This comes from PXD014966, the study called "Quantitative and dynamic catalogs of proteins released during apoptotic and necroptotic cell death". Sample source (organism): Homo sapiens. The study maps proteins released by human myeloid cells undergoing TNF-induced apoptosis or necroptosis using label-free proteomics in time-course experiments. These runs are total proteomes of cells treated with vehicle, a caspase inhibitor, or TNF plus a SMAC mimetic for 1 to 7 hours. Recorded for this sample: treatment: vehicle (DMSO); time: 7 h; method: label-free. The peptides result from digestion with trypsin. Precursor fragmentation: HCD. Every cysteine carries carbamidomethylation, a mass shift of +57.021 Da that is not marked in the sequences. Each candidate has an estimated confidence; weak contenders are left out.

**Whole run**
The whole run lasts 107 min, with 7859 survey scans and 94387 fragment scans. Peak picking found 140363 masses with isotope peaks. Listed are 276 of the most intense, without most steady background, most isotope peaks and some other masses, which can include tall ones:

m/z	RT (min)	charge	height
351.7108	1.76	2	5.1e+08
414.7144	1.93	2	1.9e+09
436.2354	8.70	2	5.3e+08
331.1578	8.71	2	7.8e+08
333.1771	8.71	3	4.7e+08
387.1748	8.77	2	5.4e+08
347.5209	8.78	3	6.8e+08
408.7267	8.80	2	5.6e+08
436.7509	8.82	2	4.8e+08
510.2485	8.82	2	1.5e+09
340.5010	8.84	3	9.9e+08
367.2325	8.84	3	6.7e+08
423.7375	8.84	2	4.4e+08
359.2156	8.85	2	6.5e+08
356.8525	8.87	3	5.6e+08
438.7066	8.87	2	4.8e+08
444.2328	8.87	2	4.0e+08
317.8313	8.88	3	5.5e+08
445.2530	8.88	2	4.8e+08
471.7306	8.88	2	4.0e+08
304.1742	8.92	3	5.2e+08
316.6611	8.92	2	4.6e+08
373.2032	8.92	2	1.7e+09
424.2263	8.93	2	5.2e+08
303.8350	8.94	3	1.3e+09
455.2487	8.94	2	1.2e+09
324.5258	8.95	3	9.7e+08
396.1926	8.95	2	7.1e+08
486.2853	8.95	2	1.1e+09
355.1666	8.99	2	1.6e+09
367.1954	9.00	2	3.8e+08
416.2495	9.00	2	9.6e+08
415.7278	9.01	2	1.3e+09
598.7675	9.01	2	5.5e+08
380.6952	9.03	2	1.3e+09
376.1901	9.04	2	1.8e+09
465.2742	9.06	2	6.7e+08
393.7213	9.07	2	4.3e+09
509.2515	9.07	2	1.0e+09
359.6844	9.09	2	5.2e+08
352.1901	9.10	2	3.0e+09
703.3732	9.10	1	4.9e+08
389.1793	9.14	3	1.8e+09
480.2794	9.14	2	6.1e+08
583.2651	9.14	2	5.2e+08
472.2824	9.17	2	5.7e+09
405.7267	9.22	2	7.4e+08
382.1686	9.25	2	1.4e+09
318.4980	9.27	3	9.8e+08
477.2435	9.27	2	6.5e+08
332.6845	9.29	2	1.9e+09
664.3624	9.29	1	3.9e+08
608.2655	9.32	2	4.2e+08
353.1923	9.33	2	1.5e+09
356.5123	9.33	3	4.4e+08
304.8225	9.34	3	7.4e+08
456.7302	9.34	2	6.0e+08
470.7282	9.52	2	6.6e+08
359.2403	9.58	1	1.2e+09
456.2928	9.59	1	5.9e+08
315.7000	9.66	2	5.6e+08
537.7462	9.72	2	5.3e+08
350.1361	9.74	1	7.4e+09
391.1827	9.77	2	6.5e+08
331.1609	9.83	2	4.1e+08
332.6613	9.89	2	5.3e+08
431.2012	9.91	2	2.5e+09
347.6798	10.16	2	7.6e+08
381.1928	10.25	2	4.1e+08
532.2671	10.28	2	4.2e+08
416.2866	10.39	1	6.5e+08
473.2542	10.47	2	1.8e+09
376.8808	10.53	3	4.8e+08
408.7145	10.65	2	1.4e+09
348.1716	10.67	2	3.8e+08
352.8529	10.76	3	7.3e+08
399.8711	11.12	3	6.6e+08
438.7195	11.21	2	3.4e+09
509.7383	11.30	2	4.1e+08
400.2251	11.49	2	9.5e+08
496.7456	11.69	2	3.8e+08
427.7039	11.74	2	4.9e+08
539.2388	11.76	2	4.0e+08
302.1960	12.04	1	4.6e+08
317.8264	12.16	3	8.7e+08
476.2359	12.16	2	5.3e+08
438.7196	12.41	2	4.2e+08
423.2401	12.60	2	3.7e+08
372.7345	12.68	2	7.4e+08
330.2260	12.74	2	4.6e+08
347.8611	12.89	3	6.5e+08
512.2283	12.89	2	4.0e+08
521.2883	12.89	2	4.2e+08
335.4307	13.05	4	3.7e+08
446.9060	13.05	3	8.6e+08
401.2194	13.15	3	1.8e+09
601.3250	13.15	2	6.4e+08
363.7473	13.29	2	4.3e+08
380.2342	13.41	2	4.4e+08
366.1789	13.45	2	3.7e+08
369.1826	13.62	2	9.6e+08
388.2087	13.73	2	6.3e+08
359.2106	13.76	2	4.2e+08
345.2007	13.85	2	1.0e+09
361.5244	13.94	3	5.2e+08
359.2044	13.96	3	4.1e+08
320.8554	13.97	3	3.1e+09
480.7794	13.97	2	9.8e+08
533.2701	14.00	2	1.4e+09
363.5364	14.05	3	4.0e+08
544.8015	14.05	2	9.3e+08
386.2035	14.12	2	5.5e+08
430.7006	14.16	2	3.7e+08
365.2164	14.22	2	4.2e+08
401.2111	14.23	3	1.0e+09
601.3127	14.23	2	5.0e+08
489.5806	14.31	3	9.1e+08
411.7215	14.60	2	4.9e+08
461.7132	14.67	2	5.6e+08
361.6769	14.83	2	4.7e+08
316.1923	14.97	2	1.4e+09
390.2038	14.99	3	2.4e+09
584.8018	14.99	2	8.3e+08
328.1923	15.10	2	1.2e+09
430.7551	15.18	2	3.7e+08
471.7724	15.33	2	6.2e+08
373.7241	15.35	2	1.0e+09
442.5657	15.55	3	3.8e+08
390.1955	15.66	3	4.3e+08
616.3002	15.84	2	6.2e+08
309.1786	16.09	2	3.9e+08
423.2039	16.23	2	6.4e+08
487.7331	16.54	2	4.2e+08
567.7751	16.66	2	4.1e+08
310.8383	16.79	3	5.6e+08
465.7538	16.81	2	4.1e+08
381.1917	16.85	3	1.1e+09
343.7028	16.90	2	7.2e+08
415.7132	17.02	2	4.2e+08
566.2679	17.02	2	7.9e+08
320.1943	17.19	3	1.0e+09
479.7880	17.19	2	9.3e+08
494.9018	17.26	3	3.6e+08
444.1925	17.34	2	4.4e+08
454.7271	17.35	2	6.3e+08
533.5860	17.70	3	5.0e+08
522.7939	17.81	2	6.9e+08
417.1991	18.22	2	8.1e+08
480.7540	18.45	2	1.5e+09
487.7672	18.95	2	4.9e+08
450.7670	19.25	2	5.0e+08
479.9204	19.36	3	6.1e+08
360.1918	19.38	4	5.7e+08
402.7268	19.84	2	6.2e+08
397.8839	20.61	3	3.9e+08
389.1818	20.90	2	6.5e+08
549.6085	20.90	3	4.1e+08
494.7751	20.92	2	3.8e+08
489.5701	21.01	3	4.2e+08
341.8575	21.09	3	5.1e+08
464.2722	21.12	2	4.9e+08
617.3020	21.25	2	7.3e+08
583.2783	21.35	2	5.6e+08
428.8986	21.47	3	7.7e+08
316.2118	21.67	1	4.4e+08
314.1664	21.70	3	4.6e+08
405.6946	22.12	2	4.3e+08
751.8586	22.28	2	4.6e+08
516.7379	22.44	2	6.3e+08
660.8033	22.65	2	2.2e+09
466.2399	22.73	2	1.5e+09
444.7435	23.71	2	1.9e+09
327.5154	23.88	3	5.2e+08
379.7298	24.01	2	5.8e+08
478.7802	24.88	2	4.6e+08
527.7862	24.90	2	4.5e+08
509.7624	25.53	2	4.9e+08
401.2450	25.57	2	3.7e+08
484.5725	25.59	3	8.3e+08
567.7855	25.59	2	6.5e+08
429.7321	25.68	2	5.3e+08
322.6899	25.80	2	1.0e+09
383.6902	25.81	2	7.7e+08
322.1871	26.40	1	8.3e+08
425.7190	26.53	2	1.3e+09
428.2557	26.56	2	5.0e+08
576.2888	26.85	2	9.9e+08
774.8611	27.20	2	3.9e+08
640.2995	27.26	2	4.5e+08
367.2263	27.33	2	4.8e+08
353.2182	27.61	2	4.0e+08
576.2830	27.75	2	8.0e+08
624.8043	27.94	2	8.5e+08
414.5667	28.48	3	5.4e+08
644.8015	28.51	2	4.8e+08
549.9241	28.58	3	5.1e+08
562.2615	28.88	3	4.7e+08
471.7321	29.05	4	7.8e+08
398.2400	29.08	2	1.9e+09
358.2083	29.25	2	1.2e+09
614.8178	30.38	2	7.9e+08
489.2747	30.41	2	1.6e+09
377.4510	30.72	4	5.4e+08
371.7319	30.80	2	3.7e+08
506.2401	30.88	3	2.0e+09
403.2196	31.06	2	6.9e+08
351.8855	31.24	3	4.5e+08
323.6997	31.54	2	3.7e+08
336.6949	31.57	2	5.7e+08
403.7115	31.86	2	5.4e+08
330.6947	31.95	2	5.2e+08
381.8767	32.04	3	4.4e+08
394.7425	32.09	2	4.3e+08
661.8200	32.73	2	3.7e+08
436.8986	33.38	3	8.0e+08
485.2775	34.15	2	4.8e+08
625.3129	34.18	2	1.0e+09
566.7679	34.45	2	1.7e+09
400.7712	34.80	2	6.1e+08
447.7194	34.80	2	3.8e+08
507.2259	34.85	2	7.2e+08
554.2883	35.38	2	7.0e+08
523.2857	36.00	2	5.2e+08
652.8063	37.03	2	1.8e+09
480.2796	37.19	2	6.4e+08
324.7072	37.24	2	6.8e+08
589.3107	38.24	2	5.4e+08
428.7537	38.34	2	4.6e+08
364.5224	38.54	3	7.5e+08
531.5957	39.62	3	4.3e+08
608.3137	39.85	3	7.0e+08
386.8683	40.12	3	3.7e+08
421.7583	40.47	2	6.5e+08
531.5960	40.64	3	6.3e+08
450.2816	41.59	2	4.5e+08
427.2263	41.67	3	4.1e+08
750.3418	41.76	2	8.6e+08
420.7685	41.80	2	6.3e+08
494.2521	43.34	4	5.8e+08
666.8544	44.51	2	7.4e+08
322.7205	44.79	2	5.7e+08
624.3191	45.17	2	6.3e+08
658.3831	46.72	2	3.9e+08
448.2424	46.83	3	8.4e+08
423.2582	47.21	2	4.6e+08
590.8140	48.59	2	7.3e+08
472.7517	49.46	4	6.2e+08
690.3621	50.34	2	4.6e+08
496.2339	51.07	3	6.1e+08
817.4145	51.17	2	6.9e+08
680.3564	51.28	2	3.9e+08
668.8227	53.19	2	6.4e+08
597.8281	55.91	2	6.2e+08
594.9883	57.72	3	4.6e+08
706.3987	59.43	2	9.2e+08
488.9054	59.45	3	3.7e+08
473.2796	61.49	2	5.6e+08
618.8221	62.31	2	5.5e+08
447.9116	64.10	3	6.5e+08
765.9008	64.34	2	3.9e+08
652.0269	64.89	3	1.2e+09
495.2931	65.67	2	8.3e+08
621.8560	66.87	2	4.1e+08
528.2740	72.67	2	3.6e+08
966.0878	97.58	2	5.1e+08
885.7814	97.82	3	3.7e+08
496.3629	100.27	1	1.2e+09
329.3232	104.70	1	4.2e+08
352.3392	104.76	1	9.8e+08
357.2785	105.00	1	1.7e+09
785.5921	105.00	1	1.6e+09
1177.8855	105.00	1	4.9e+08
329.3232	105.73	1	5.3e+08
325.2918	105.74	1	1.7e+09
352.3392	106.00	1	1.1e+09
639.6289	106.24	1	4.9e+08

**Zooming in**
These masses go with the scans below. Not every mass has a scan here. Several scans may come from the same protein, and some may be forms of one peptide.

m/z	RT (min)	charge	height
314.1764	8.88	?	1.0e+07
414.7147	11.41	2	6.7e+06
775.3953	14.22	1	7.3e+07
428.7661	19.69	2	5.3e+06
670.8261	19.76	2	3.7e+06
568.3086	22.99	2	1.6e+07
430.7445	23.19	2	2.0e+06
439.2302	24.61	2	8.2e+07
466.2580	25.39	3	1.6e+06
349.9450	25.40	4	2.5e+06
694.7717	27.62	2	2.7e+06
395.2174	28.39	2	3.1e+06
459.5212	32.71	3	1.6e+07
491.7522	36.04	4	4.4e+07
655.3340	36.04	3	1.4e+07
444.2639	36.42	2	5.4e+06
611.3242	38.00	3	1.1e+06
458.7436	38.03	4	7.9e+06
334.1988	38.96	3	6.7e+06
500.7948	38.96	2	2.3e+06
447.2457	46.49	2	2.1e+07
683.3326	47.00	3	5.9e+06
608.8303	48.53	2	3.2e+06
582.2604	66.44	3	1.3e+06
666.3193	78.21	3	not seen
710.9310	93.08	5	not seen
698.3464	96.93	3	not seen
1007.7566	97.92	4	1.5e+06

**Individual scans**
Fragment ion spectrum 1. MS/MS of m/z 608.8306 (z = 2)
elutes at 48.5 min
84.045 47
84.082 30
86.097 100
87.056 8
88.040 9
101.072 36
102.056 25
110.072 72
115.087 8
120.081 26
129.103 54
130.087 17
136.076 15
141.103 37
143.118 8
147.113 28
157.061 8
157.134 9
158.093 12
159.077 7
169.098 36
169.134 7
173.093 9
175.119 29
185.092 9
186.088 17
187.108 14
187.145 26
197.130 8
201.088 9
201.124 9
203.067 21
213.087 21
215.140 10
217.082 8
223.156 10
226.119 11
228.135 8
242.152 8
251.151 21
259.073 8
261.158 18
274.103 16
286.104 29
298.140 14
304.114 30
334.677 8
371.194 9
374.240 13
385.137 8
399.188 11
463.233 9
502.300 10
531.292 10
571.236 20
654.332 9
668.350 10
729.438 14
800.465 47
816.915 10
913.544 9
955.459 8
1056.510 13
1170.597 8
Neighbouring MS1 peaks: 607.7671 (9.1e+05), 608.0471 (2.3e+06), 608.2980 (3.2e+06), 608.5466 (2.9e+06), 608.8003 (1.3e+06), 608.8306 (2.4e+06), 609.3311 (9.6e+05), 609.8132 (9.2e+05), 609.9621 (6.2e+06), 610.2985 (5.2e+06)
Top candidate: SDTIANIQLNK
Confidence: 99%
Source protein: Phosphatidylinositol 4,5-bisphosphate 3-kinase catalytic subunit delta isoform (PIK3CD, O00329)
Annotated peaks:
ion	m/z
y1	147.11
y2	261.16
y3	374.24
y4	502.30
y7	800.47
y8	913.54
b2	203.07
b3	304.11
y1-H2O	129.10
y1-NH3	130.09
b3-H2O	286.10
b4-H2O	399.19
immonium Q-NH3	84.05
immonium K-NH3	84.08
immonium L/I	86.10
immonium N	87.06
immonium D	88.04
immonium Q	101.07

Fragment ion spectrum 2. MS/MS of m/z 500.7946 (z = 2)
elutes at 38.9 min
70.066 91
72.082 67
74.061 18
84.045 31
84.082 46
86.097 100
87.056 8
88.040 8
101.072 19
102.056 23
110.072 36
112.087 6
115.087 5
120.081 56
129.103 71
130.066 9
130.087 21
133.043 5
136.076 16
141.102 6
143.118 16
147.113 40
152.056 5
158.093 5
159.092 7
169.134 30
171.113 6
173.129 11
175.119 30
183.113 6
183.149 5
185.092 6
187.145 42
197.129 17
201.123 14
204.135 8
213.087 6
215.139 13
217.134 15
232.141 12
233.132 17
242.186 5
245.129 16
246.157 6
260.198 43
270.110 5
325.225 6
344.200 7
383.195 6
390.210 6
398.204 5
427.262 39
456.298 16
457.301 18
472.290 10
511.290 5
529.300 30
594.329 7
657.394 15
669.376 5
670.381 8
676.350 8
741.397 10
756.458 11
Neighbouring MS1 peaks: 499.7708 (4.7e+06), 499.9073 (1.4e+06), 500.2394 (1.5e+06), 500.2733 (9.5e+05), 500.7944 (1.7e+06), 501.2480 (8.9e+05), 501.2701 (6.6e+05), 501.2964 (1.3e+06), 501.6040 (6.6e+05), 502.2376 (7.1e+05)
Top candidate: FPVKPGDLK
Confidence: 99%
Source protein: Cullin-4A (CUL4A, Q13619)
Annotated peaks:
ion	m/z
y1	147.11
y2	260.20
y5	529.30
y6	657.39
y7	756.46
y8(2+)	427.26
b2	245.13
b3	344.20
b4	472.29
b7	741.40
y1-H2O	129.10
y1-NH3	130.09
y2-H2O	242.19
y5-H2O	511.29
a2	217.13
internal-PV-CO	169.13
internal-PV	197.13
internal-PGD	270.11
internal-PVK	325.23
internal-PGDL	383.20
internal-KPGD	398.20
internal-PVKPGD	594.33
immonium P	70.07
immonium V	72.08
immonium K-NH3	84.08
immonium L/I	86.10
immonium D	88.04
immonium F	120.08

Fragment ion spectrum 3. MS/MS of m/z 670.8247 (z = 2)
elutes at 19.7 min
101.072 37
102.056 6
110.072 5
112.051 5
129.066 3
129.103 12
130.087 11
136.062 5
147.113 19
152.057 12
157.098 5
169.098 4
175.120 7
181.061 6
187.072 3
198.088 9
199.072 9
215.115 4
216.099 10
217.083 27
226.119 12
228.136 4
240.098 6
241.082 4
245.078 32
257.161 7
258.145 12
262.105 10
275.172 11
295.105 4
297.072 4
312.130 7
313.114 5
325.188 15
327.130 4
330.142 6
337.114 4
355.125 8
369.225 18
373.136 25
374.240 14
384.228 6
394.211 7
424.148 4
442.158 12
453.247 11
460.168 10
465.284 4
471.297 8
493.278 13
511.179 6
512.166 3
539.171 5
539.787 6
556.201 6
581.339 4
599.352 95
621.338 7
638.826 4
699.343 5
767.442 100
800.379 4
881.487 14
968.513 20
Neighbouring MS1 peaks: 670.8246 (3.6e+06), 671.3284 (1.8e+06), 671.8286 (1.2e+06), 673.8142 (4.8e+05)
Top candidate: DEQSNPAPQVQK
Confidence: 99%
Source protein: Phosphatidylinositol 4,5-bisphosphate 3-kinase catalytic subunit delta isoform (PIK3CD, O00329)
Annotated peaks:
ion	m/z
y1	147.11
y2	275.17
y3	374.24
y5	599.35
y7	767.44
y7(2+)	384.23
y8	881.49
y9	968.51
b2	245.08
b3	373.14
b4	460.17
y1-H2O	129.10
y1-NH3	130.09
y2-H2O	257.16
y2-NH3	258.15
y10-H2O(2+)	539.79
b3-H2O	355.13
b4-H2O	442.16
b5-H2O	556.20
a2	217.08
internal-PA	169.10
internal-QS-H2O	198.09
internal-QS	216.10
internal-PQ	226.12
internal-QV	228.14
internal-QSN-H2O	312.13
internal-PQV	325.19
internal-QSN	330.14
internal-PAPQ	394.21
internal-PQVQ	453.25
internal-PAPQV	493.28
internal-PAPQVQ	621.34
immonium Q	101.07
immonium E	102.06

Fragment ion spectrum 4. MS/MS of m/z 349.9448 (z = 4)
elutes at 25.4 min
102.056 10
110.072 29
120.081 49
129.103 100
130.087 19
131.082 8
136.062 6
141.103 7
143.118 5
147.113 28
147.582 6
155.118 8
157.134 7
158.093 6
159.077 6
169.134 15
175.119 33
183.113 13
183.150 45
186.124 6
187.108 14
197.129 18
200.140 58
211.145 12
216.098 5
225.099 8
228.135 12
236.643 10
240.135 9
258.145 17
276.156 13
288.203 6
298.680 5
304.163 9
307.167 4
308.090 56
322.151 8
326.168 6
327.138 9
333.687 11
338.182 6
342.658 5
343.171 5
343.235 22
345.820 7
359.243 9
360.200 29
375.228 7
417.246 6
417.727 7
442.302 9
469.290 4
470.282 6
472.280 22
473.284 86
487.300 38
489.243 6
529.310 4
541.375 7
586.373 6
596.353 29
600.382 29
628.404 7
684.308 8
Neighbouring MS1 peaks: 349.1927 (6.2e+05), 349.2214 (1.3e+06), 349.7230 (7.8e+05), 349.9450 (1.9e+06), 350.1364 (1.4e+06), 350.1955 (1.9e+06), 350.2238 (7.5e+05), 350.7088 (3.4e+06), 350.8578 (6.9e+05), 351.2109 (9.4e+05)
Top candidate: PSHFTNIKPVEK
Confidence: 99%
Source protein: Zinc finger E-box-binding homeobox 2 (ZEB2, O60315)
Annotated peaks:
ion	m/z
y1	147.11
y2	276.16
y3	375.23
y4	472.28
y4(2+)	236.64
y5	600.38
b3	322.15
b6	684.31
b6(2+)	342.66
y1-H2O	129.10
y1-NH3	130.09
y2-H2O	258.15
y9-H2O(2+)	529.31
immonium E	102.06
immonium H	110.07
immonium F	120.08

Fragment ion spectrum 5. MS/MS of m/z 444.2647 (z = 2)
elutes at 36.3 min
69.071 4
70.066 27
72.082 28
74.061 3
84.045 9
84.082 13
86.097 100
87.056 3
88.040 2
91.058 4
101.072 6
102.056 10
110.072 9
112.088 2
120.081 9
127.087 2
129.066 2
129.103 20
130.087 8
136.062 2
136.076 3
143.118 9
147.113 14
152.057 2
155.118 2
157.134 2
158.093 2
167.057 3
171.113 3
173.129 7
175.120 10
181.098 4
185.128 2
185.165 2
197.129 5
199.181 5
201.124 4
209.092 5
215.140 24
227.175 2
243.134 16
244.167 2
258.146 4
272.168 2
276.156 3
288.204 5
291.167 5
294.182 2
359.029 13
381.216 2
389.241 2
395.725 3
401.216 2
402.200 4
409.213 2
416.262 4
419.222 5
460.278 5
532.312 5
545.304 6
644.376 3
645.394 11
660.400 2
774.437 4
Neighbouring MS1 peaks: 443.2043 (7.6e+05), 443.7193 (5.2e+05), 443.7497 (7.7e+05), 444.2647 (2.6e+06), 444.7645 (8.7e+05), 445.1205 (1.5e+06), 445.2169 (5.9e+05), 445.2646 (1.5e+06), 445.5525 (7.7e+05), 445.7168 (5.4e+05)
Top candidate: IELIQGSK
Confidence: 99%
Source protein: Phosphatidylinositol 4,5-bisphosphate 3-kinase catalytic subunit delta isoform (PIK3CD, O00329)
Annotated peaks:
ion	m/z
y1	147.11
y3	291.17
y4	419.22
y5	532.31
y6	645.39
y7	774.44
b2	243.13
y1-H2O	129.10
y1-NH3	130.09
y4-H2O	401.22
y4-NH3	402.20
y5-NH3(2+)	258.15
a2	215.14
internal-LI-CO	199.18
internal-LI	227.18
immonium E-H2O	84.05
immonium K-NH3	84.08
immonium L/I	86.10
immonium Q	101.07
immonium E	102.06

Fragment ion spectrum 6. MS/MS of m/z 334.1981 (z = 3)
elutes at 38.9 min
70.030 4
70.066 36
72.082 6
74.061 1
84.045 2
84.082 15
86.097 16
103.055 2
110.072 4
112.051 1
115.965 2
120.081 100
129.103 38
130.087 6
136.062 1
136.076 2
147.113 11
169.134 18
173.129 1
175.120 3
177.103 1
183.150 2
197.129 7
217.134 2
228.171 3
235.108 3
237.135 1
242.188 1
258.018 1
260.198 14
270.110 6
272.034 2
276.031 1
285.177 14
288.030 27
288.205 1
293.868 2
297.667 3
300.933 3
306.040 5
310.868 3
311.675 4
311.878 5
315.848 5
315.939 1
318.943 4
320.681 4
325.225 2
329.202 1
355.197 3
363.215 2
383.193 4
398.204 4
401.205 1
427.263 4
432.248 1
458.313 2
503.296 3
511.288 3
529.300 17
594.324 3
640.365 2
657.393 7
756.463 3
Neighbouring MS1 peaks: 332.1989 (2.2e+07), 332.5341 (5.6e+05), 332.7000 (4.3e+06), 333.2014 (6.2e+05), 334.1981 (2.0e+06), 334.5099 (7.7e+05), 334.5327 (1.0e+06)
The same neutral mass as scan 2, at another charge and at about the same time. Shared peaks include that scan's y1, y2, y5, y6, y7 and y8(2+).
Top candidate: FPVKPGDLK
Confidence: 99%
Source protein: Cullin-4A (CUL4A, Q13619)
Annotated peaks:
ion	m/z
y1	147.11
y1(2+)	74.06
y2	260.20
y4	432.25
y5	529.30
y6	657.39
y6(2+)	329.20
y7	756.46
y8(2+)	427.26
b5(2+)	285.18
y1-H2O	129.10
y1-NH3	130.09
y2-H2O	242.19
y5-H2O	511.29
y6-NH3	640.37
a2	217.13
internal-PV-CO	169.13
internal-PV	197.13
internal-VK	228.17
internal-PGD	270.11
internal-PVK	325.23
internal-PGDL	383.19
internal-KPGD	398.20
internal-PVKPGD	594.32
immonium P	70.07
immonium V	72.08
immonium K-NH3	84.08
immonium L/I	86.10
immonium F	120.08

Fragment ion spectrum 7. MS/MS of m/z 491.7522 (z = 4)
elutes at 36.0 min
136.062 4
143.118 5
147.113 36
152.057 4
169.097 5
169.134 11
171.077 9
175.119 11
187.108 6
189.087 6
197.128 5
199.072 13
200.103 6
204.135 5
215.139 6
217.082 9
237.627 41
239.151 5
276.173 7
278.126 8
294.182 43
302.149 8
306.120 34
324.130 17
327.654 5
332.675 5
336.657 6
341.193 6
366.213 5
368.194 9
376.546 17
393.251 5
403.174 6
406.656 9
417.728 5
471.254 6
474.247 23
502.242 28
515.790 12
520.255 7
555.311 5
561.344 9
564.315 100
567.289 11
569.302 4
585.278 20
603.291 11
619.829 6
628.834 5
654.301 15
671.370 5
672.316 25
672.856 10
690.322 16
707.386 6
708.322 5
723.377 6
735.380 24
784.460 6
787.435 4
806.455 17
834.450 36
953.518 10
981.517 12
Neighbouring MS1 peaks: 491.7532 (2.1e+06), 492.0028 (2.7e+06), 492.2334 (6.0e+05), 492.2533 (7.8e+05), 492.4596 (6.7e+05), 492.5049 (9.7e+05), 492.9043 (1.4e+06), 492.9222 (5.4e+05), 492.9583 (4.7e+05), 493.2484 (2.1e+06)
Top candidate: EGHPVTSEPSRPEPAVFK
Confidence: 99%
Source protein: Thiosulfate sulfurtransferase (TST, Q16762)
Annotated peaks:
ion	m/z
y1	147.11
y2	294.18
y3	393.25
y3(2+)	197.13
y5	561.34
y7	787.44
y9(2+)	515.79
y10(2+)	564.32
y10(3+)	376.55
y11(2+)	628.83
b3	324.13
b5	520.26
b7	708.32
y2-H2O	276.17
y10-H2O(2+)	555.31
y11-H2O(2+)	619.83
b3-H2O	306.12
b4-H2O	403.17
b5-H2O	502.24
b6-H2O	603.29
b6-H2O(2+)	302.15
b7-H2O	690.32
internal-PA	169.10
internal-TS-H2O	171.08
internal-TS	189.09
internal-SE-H2O	199.07
internal-SE	217.08
internal-PSR	341.19
internal-PSRPE	567.29

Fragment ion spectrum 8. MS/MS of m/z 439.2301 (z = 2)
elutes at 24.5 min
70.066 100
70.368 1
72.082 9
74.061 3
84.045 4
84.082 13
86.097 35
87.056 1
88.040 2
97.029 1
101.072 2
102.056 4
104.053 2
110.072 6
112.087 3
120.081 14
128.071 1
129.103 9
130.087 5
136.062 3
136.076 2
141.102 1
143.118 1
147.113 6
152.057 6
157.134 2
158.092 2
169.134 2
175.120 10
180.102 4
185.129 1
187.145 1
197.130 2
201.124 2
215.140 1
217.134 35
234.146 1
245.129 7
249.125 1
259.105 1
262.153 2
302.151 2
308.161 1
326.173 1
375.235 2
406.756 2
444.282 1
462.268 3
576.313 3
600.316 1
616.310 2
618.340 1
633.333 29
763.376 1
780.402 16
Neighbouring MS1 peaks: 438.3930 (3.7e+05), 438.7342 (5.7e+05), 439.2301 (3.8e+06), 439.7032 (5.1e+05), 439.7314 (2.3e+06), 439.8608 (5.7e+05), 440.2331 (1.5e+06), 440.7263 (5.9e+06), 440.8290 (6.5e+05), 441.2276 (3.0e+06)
Top candidate: PFGNSISR
Confidence: 90%
Annotated peaks:
ion	m/z
y1	175.12
y2	262.15
y3	375.24
y4	462.27
y5	576.31
y6	633.33
y7	780.40
b2	245.13
b3	302.15
b6	616.31
y1-NH3	158.09
y6-H2O(2+)	308.16
y7-NH3	763.38
a2	217.13
internal-SI	201.12
internal-GNS	259.11
immonium P	70.07
immonium L/I	86.10
immonium N	87.06
immonium R-NH3	112.09
immonium F	120.08

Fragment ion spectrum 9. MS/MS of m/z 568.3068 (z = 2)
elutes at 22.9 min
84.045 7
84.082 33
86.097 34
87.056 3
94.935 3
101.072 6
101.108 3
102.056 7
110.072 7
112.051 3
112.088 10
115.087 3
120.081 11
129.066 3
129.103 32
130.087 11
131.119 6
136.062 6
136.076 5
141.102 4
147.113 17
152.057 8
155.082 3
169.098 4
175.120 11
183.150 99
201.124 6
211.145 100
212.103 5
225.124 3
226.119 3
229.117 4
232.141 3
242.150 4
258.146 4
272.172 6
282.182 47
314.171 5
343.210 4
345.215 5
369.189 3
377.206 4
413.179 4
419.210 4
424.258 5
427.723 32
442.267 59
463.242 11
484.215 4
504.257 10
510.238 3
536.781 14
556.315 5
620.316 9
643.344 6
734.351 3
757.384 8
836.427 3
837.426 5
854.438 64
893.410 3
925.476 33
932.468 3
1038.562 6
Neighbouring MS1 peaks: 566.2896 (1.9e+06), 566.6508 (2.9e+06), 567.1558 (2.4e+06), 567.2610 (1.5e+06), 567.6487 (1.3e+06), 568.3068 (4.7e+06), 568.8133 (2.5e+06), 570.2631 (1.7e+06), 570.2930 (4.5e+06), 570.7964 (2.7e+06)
Top candidate: PLAPNSNPPTK
Confidence: 99%
Source protein: Zinc finger E-box-binding homeobox 2 (ZEB2, O60315)
Annotated peaks:
ion	m/z
y1	147.11
y3	345.22
y4	442.27
y5	556.32
y6	643.34
y7	757.38
y8	854.44
y8(2+)	427.72
y9	925.48
y9(2+)	463.24
y10	1038.56
b2	211.15
b3	282.18
y1-H2O	129.10
y1-NH3	130.09
y4-H2O	424.26
y8-H2O	836.43
y8-NH3(2+)	419.21
a2	183.15
internal-AP-CO	141.10
internal-AP	169.10
internal-PN	212.10
internal-PNSN	413.18
immonium K-NH3	84.08
immonium L/I	86.10
immonium N	87.06
immonium K	101.11

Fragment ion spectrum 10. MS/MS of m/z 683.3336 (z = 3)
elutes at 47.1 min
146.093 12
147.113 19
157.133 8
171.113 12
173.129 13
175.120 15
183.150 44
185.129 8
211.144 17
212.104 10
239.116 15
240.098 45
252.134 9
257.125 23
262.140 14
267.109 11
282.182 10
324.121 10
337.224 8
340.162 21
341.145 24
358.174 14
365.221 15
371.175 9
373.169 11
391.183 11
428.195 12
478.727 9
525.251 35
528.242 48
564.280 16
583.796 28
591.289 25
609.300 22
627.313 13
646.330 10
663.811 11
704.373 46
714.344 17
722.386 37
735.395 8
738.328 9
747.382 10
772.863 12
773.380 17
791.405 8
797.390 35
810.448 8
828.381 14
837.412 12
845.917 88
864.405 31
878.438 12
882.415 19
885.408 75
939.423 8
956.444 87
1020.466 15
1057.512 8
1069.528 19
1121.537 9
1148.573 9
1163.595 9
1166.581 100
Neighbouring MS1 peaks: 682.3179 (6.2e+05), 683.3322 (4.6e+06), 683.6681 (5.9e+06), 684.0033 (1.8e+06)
Top candidate: QQTPPGLCPLAGNSVHEDK
Confidence: 99%
Source protein: Oligoribonuclease, mitochondrial (REXO2, Q9Y3B8)
Annotated peaks:
ion	m/z
y1	147.11
y2	262.14
y3	391.18
y4	528.24
y5	627.31
y6	714.34
y7	828.38
y8	885.41
y9	956.44
y9(2+)	478.73
y10	1069.53
y11	1166.58
y11(2+)	583.80
y12(2+)	663.81
y15(2+)	797.39
y16(2+)	845.92
y16(3+)	564.28
b2	257.13
b3	358.17
b6	609.30
b7	722.39
b8	882.42
b11	1163.60
y3-H2O	373.17
y9-NH3	939.42
y11-H2O	1148.57
b2-H2O	239.12
b2-NH3	240.10
b3-H2O	340.16
b3-NH3	341.15
b6-H2O	591.29
b7-H2O	704.37
b8-H2O	864.41
internal-LA-CO	157.13
internal-GL	171.11
internal-PL-CO	183.15
internal-LA	185.13
internal-PL	211.14
internal-PPG	252.13
internal-HE	267.11
internal-PLA	282.18
internal-PPGL	365.22
internal-LCP	371.18
internal-PGLC	428.20
internal-PPGLC	525.25

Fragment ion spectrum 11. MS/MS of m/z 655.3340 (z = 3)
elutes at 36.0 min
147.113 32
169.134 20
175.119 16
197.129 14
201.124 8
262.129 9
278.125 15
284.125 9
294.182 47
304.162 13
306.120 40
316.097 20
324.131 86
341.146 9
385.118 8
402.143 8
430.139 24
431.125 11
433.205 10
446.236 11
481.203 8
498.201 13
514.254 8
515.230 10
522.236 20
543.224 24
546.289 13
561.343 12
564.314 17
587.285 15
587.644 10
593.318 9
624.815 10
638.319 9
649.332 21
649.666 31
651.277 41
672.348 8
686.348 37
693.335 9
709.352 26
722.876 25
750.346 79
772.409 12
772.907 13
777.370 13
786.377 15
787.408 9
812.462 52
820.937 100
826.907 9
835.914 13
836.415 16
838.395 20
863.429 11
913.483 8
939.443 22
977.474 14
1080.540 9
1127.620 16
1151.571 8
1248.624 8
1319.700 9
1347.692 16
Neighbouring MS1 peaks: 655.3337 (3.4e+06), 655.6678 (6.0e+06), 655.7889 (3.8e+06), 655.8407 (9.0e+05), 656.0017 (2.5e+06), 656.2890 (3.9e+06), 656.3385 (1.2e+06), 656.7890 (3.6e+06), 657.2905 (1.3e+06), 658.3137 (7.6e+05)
Same neutral mass as scan 7, at another charge and at about the same time. The peaks in common include scan 7's b3, y1, y2, y3(2+), y5 and y10(2+).
Top candidate: EGHPVTSEPSRPEPAVFK
Confidence: 99%
Source protein: Thiosulfate sulfurtransferase (TST, Q16762)
Annotated peaks:
ion	m/z
y1	147.11
y2	294.18
y3(2+)	197.13
y5	561.34
y10	1127.62
y10(2+)	564.31
y12(2+)	672.35
y13(2+)	722.88
y14(2+)	772.41
y15(2+)	820.94
y16(3+)	593.32
b3	324.13
b15(2+)	786.38
b16(2+)	835.91
b3-H2O	306.12
b15-H2O(2+)	777.37
b16-H2O(2+)	826.91
p-H2O(3+)	649.33
p-NH3(3+)	649.67
internal-VT	201.12
internal-PVTSE	514.25
y14(2+) iso1	772.91
b16(2+) iso1	836.42
Likely interfering peptide: EDQTEYLEER, 2+, precursor 656.29. Ions: y1 175.12, y2 304.16, y3 433.21, y4 546.29, y5 709.35, y6 838.40, y7 939.44

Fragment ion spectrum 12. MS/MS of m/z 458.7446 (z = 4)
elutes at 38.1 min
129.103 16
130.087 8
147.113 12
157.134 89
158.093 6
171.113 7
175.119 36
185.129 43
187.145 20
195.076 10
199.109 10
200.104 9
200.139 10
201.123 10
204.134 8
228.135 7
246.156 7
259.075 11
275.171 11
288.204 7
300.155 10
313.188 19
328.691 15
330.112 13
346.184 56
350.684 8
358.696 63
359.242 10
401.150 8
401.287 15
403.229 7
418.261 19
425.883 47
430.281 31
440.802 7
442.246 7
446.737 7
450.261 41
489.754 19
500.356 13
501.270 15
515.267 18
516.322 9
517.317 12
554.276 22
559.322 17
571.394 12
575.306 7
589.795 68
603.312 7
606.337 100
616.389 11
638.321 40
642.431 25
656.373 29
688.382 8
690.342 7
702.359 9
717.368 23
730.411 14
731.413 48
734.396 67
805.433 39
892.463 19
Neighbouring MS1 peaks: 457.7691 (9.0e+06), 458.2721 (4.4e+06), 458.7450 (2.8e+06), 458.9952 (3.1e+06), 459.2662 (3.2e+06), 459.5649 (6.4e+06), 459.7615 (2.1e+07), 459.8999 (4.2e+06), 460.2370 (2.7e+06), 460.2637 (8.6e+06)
Top candidate: LRHEVQEHFPEALAR
Confidence: 90%
Source protein: Phosphatidylinositol 4,5-bisphosphate 3-kinase catalytic subunit delta isoform (PIK3CD, O00329)
Annotated peaks:
ion	m/z
y1	175.12
y2	246.16
y3	359.24
y4	430.28
y5	559.32
y6	656.37
y6(2+)	328.69
b7	892.46
b7(2+)	446.74
b8(2+)	515.27
y1-NH3	158.09

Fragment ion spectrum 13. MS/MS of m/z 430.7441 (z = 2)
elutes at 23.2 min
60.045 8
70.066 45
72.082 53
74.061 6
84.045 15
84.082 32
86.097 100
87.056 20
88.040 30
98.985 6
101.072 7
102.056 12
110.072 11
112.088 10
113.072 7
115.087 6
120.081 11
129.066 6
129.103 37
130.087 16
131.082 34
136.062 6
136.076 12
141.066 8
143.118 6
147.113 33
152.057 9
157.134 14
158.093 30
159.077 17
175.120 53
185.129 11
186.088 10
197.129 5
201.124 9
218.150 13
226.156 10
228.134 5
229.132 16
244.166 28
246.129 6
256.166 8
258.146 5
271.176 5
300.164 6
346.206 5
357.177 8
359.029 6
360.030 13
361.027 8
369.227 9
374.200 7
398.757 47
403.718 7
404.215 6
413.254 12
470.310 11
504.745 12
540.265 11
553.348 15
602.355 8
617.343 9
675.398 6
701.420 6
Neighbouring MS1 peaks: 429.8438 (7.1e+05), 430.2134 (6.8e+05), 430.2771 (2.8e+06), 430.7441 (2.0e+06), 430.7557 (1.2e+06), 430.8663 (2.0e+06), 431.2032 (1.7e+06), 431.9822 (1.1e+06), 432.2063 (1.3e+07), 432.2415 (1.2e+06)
Top candidate: NANLSTIK
Confidence: 45%
Source protein: Phosphatidylinositol 4,5-bisphosphate 3-kinase catalytic subunit delta isoform (PIK3CD, O00329), if the peptide is right
Annotated peaks:
ion	m/z
y1	147.11
y6	675.40
b2	186.09
y1-H2O	129.10
y1-NH3	130.09
a1	87.06
a2	158.09
immonium S	60.05
immonium T	74.06
immonium K-NH3	84.08
immonium L/I	86.10

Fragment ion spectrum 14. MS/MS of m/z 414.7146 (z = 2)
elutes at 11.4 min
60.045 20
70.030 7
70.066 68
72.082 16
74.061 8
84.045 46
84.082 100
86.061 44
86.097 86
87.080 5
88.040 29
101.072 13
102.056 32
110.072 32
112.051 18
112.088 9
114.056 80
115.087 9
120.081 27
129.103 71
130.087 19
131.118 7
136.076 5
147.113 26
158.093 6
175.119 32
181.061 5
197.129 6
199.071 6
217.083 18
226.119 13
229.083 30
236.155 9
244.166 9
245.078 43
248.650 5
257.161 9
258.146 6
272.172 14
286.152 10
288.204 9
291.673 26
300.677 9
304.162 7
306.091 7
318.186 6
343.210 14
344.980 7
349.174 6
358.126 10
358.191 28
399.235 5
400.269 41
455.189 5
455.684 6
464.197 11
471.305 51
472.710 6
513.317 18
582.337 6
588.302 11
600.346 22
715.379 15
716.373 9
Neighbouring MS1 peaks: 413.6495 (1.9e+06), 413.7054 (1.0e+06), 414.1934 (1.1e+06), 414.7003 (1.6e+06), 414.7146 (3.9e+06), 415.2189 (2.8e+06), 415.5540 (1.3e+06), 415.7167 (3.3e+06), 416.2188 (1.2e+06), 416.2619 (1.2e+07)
Top candidate: (+42.01)-ADEAPRK
Confidence: 99%
Source protein: Cullin-4A (CUL4A, Q13619)
Annotated peaks:
ion	m/z
y1	147.11
y3	400.27
y4	471.31
y4(2+)	236.16
y5	600.35
y5(2+)	300.68
y6	715.38
y6(2+)	358.19
b1	114.06
b2	229.08
b3	358.13
y1-H2O	129.10
y1-NH3	130.09
y5-H2O	582.34
y5-H2O(2+)	291.67
a1	86.06
immonium P	70.07
immonium E-H2O	84.05
immonium K-NH3	84.08
immonium D	88.04
immonium E	102.06
immonium R-NH3	112.09

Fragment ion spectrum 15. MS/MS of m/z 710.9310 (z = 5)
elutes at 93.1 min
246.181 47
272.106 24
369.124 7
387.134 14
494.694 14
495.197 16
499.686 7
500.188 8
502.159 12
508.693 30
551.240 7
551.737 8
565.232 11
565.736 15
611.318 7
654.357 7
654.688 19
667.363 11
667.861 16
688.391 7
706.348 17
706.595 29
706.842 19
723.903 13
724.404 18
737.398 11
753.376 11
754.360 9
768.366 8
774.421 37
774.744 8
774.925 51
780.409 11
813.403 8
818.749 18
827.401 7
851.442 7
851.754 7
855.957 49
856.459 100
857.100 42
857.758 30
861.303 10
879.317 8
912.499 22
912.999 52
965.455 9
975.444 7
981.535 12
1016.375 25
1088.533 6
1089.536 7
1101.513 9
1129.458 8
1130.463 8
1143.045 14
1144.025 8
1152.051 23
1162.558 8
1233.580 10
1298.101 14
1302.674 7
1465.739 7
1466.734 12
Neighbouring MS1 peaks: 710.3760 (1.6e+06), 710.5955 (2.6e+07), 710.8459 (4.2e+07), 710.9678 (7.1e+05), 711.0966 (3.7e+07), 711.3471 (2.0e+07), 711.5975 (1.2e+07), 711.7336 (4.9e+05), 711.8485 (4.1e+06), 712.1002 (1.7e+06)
Top candidate: unidentified

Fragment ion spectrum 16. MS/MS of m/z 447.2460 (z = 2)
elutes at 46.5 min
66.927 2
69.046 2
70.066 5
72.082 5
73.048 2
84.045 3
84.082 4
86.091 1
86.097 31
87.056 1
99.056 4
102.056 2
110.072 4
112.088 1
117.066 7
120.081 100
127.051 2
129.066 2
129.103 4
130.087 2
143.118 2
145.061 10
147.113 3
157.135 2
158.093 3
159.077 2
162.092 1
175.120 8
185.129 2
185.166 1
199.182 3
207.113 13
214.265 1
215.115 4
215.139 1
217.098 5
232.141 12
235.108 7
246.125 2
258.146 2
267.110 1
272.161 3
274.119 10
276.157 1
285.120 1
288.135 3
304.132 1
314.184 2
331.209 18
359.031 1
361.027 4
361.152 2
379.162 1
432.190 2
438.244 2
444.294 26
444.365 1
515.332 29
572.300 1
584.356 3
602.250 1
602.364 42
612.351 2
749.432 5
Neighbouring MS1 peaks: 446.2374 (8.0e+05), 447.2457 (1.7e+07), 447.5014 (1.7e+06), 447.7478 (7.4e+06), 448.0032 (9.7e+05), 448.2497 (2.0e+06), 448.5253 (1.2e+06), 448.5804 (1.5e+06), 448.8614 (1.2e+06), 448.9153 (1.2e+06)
Top candidate: GSFSALVGR
Confidence: 99%
Source protein: Cullin-4A (CUL4A, Q13619)
Annotated peaks:
ion	m/z
y1	175.12
y2	232.14
y3	331.21
y4	444.29
y5	515.33
y6	602.36
y7	749.43
b2	145.06
b4	379.16
y1-NH3	158.09
y2-NH3	215.12
y3-NH3	314.18
y6-H2O	584.36
b2-H2O	127.05
b3-H2O	274.12
b4-H2O	361.15
b5-H2O	432.19
a2	117.07
p-H2O(2+)	438.24
internal-AL-CO	157.14
internal-SA	159.08
internal-AL	185.13
internal-SF-CO	207.11
internal-SF-H2O	217.10
internal-SF	235.11
internal-SAL	272.16
immonium V	72.08
immonium L/I	86.10
immonium R-NH3	112.09
immonium F	120.08

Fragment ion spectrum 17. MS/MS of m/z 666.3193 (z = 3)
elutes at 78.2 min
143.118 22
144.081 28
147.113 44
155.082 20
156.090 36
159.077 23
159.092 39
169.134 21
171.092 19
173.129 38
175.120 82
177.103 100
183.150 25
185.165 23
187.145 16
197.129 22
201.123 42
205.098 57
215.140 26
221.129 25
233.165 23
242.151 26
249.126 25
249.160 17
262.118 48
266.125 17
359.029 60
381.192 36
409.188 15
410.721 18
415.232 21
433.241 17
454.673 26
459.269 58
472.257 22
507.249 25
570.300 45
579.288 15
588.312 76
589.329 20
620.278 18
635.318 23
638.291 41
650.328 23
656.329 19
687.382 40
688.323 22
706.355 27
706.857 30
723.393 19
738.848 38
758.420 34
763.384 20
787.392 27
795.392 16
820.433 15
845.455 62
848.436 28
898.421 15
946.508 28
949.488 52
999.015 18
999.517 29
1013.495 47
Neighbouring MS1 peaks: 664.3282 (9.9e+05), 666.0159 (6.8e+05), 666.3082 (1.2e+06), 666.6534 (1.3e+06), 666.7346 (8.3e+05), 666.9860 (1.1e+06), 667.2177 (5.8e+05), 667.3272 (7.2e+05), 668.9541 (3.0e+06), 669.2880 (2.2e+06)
Top candidate: none found
Some peaks fit a peptide that may have been co-isolated: GFGFITFTNPEHASVAM(+15.99)R, 3+, precursor 666.66. Ions: y1 175.12, b2 205.10, b3 262.12, b4 409.19, y5 579.29, y6 650.33, y7 787.39

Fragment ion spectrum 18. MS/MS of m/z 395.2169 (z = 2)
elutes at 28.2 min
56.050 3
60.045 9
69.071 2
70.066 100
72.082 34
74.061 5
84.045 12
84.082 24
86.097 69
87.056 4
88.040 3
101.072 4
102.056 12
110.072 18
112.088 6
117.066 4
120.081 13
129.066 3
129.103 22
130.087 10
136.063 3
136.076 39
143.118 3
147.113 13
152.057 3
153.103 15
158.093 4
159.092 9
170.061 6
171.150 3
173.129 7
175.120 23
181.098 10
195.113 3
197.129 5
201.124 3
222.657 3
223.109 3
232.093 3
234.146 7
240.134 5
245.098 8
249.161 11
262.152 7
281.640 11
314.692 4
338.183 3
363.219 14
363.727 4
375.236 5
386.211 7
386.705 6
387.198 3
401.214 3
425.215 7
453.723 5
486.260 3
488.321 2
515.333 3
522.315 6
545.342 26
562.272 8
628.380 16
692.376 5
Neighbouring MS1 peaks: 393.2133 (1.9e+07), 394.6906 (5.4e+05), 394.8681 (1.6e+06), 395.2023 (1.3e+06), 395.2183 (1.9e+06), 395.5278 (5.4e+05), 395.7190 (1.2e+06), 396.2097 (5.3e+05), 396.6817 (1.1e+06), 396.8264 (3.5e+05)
Top candidate: PM(+15.99)GLLSR
Confidence: 99%
Source protein: Sec1 family domain-containing protein 1 (SCFD1, Q8WVM8)
Annotated peaks:
ion	m/z
y1	175.12
y2	262.15
y3	375.24
y4	488.32
y5	545.34
y6	692.38
b2	245.10
y1-NH3	158.09
y6-CH4SO	628.38
y6-NH3(2+)	338.18
b2-CH4SO	181.10
p-CH4SO(2+)	363.22
p-H2O(2+)	386.21
p-NH3(2+)	386.71
immonium S	60.05
immonium P	70.07
immonium L/I	86.10
immonium R-NH3	112.09

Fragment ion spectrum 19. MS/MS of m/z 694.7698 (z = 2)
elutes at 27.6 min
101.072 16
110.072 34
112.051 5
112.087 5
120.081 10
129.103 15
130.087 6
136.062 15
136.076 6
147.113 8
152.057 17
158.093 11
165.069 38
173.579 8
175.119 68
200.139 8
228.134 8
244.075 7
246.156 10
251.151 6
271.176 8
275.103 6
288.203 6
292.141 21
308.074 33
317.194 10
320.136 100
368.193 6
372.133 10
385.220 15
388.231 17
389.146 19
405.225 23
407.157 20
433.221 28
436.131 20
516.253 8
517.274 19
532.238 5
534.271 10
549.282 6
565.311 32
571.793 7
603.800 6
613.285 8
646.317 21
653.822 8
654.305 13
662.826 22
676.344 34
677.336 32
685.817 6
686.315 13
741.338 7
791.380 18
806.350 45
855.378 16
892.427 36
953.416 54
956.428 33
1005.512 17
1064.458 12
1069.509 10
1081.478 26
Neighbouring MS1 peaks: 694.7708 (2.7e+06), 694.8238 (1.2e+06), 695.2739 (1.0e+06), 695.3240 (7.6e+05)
Top candidate: M(+15.99)CQFCEEAAAR
Confidence: 90%
Source protein: Phosphatidylinositol 4,5-bisphosphate 3-kinase catalytic subunit delta isoform (PIK3CD, O00329)
Annotated peaks:
ion	m/z
y1	175.12
y2	246.16
y3	317.19
y4	388.23
y5	517.27
y6	646.32
y7	806.35
y8	953.42
y9	1081.48
b2	308.07
b3	436.13
y1-NH3	158.09
y9-NH3	1064.46
y9-H2O(2+)	532.24
b2-CH4SO	244.08
b3-CH4SO	372.13
immonium Q	101.07
immonium R-NH3	112.09
immonium F	120.08

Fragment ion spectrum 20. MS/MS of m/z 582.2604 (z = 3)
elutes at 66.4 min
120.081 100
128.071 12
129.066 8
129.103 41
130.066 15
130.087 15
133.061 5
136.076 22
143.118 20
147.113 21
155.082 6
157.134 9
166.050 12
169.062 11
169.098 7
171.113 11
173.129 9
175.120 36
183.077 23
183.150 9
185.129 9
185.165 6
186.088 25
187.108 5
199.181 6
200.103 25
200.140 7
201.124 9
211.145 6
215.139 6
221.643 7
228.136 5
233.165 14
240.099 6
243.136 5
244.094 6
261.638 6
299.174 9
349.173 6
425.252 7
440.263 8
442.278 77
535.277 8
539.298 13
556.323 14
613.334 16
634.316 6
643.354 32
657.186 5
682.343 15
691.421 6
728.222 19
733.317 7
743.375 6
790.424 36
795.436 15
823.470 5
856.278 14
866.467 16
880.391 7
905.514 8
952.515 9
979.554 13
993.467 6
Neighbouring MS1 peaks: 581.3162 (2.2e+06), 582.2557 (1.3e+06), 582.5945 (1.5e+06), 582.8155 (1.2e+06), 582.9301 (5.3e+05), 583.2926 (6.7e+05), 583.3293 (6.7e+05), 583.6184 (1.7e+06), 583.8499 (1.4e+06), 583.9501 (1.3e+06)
Top candidate: AQQEFAAGVFSNPAVR with an iron(III) ion in place of three protons (+52.911 Da); the site is not settled
Confidence: 90%
Source protein: Secretory carrier-associated membrane protein 3 (SCAMP3, O14828)
Annotated peaks:
ion	m/z
y1	175.12
y4	442.28
y4(2+)	221.64
y5	556.32
y6	643.35
y7	790.42
b2	200.10
b5	657.19
b6	728.22
b8	856.28
y4-NH3	425.25
y5-NH3	539.30
b2-NH3	183.08
internal-AG	129.07
internal-AV-CO	143.12
internal-PA	169.10
internal-AV	171.11
internal-AGV	228.14
internal-AAGV	299.17
immonium F	120.08

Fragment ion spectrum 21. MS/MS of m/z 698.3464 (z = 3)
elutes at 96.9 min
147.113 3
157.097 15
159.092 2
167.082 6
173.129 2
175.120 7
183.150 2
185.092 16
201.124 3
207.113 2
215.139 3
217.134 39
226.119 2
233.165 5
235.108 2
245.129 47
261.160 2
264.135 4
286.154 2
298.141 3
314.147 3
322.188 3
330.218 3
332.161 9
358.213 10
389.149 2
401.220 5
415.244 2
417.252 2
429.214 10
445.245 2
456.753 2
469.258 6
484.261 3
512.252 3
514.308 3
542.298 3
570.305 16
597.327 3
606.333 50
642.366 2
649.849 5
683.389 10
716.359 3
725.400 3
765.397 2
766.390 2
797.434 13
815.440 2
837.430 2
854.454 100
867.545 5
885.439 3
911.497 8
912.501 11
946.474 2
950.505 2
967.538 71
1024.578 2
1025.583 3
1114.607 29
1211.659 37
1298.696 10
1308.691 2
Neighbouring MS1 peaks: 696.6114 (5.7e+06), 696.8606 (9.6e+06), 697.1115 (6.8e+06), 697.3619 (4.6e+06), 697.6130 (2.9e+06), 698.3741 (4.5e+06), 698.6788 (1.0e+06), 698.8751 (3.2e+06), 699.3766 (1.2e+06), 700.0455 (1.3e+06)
Top candidate: ESGQLFHIDFGHFLGNFK
Confidence: 60%
Alternatives: PGAPAGSARSGQEEAPRSPGGR as its M+1 isotope, probability 10%
More than one sequence is compatible with the scan.
Source protein: Phosphatidylinositol 4,5-bisphosphate 3-kinase catalytic subunit delta isoform (PIK3CD, O00329), if the peptide is right
Annotated peaks (first sequence):
ion	m/z
y1	147.11
y6	725.40
y12(2+)	716.36
y14-H2O(2+)	837.43

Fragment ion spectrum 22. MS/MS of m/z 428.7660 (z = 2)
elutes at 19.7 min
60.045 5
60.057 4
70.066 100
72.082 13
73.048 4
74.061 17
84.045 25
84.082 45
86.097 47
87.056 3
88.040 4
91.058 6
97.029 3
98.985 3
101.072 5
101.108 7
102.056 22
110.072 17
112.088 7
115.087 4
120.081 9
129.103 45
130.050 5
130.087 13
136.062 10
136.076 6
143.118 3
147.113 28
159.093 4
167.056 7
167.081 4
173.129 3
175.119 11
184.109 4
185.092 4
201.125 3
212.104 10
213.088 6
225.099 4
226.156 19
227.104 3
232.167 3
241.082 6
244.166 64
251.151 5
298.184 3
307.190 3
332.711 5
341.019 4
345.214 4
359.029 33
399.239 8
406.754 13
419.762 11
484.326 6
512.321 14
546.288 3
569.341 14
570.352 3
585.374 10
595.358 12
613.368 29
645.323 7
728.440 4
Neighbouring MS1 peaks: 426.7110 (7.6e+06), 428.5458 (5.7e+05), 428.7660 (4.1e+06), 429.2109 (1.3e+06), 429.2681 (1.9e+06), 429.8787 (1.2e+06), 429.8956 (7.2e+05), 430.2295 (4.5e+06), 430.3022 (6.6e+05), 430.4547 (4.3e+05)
Top candidate: RELITPK
Confidence: 90%
Source protein: Developmentally-regulated GTP-binding protein 1 (DRG1, Q9Y295)
Annotated peaks:
ion	m/z
y1	147.11
y2	244.17
y3	345.21
b3	399.24
b4	512.32
b5	613.37
b5(2+)	307.19
y1-H2O	129.10
y1-NH3	130.09
y2-H2O	226.16
b5-H2O	595.36
b5-H2O(2+)	298.18
a4	484.33
a5	585.37
p-H2O(2+)	419.76
immonium P	70.07
immonium T	74.06
immonium E-H2O	84.05
immonium K-NH3	84.08
immonium L/I	86.10
immonium K	101.11
immonium E	102.06
immonium R-NH3	112.09

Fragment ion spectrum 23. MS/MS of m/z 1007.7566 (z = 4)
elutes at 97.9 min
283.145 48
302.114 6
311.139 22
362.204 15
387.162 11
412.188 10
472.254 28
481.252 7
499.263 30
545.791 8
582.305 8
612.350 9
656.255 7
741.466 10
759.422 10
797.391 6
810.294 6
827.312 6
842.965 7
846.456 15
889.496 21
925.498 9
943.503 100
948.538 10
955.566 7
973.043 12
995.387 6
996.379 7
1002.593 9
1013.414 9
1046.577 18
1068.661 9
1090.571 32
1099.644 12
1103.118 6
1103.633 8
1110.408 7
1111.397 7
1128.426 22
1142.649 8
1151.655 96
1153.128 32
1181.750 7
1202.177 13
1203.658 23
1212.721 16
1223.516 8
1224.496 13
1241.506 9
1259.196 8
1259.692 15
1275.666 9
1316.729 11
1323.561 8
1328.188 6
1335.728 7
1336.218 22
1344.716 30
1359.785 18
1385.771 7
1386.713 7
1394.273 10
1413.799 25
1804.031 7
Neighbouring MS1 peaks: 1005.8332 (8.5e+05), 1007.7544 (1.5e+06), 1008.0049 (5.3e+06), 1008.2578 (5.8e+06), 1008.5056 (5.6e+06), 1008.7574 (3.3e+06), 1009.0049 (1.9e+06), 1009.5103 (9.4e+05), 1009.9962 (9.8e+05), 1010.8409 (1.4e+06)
Top candidate: FYTEDGNWDLVGNNTPIFFIRDPILFPSFIHSQK
Confidence: 99%
Source protein: Catalase (CAT, P04040)
Annotated peaks:
ion	m/z
y3	362.20
y4	499.26
y5	612.35
y6	759.42
y7	846.46
y8	943.50
y8(2+)	472.25
y9	1090.57
y9(2+)	545.79
y10	1203.66
y11	1316.73
y12	1413.80
y14(2+)	842.97
y16(2+)	973.04
y17(2+)	1046.58
y18(2+)	1103.12
y19(2+)	1151.66
y20(2+)	1202.18
y21(2+)	1259.20
y23(2+)	1344.72
y24(2+)	1394.27
b2	311.14
b3	412.19
b5	656.26
b7	827.31
b8	1013.41
b9	1128.43
b10	1241.51
y4-H2O	481.25
y8-H2O	925.50
y19-H2O(2+)	1142.65
y23-H2O(2+)	1335.73
y23-NH3(2+)	1336.22
b7-NH3	810.29
b8-H2O	995.39
b8-NH3	996.38
b9-H2O	1110.41
b9-NH3	1111.40
b10-H2O	1223.52
b10-NH3	1224.50
b11-NH3	1323.56
a2	283.15
internal-WD	302.11
internal-GNNT	387.16
internal-PSFIH	582.31
y21(2+) iso1	1259.69

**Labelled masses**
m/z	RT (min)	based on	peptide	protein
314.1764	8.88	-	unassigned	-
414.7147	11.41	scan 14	(+42.01)-ADEAPRK	CUL4A
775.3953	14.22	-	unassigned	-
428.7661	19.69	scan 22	RELITPK	DRG1
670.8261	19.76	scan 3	DEQSNPAPQVQK	PIK3CD
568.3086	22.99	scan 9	PLAPNSNPPTK	ZEB2
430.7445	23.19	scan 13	NANLSTIK (only a guess)	PIK3CD, if the peptide is right
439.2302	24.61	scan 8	PFGNSISR	-
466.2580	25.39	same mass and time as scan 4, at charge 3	PSHFTNIKPVEK	ZEB2
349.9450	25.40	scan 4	PSHFTNIKPVEK	ZEB2
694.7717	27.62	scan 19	M(+15.99)CQFCEEAAAR	PIK3CD
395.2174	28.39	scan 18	PM(+15.99)GLLSR	SCFD1
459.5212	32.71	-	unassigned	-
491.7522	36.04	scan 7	EGHPVTSEPSRPEPAVFK	TST
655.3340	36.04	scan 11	EGHPVTSEPSRPEPAVFK	TST
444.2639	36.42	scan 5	IELIQGSK	PIK3CD
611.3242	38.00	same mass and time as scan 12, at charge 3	LRHEVQEHFPEALAR	PIK3CD
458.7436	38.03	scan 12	LRHEVQEHFPEALAR	PIK3CD
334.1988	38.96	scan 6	FPVKPGDLK	CUL4A
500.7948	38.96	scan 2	FPVKPGDLK	CUL4A
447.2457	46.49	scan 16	GSFSALVGR	CUL4A
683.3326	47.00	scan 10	QQTPPGLCPLAGNSVHEDK	REXO2
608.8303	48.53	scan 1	SDTIANIQLNK	PIK3CD
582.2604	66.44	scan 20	AQQEFAAGVFSNPAVR plus an iron(III) ion in place of three protons (+52.911 Da), site not determined	SCAMP3
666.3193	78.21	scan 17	unassigned	-
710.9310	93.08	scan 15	unassigned	-
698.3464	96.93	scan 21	ESGQLFHIDFGHFLGNFK (uncertain)	PIK3CD, if the peptide is right
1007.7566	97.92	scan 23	FYTEDGNWDLVGNNTPIFFIRDPILFPSFIHSQK	CAT

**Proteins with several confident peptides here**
- Scans 1, 3, 5, 12 and 19: 5 peptides of Phosphatidylinositol 4,5-bisphosphate 3-kinase catalytic subunit delta isoform (PIK3CD, O00329). These scans cover residues 143-153, 287-298, 325-332, 534-548 and 831-841 of its 1044 residues. Scans 13 and 21 may belong here too.
- Scans 2, 6, 14 and 16: 3 peptides of Cullin-4A (CUL4A, Q13619). These scans cover residues 2-17 and 725-733 of its 759 residues.
- Scans 4 and 9: 2 peptides of Zinc finger E-box-binding homeobox 2 (ZEB2, O60315). These scans cover residues 714-724 and 763-774 of its 1214 residues.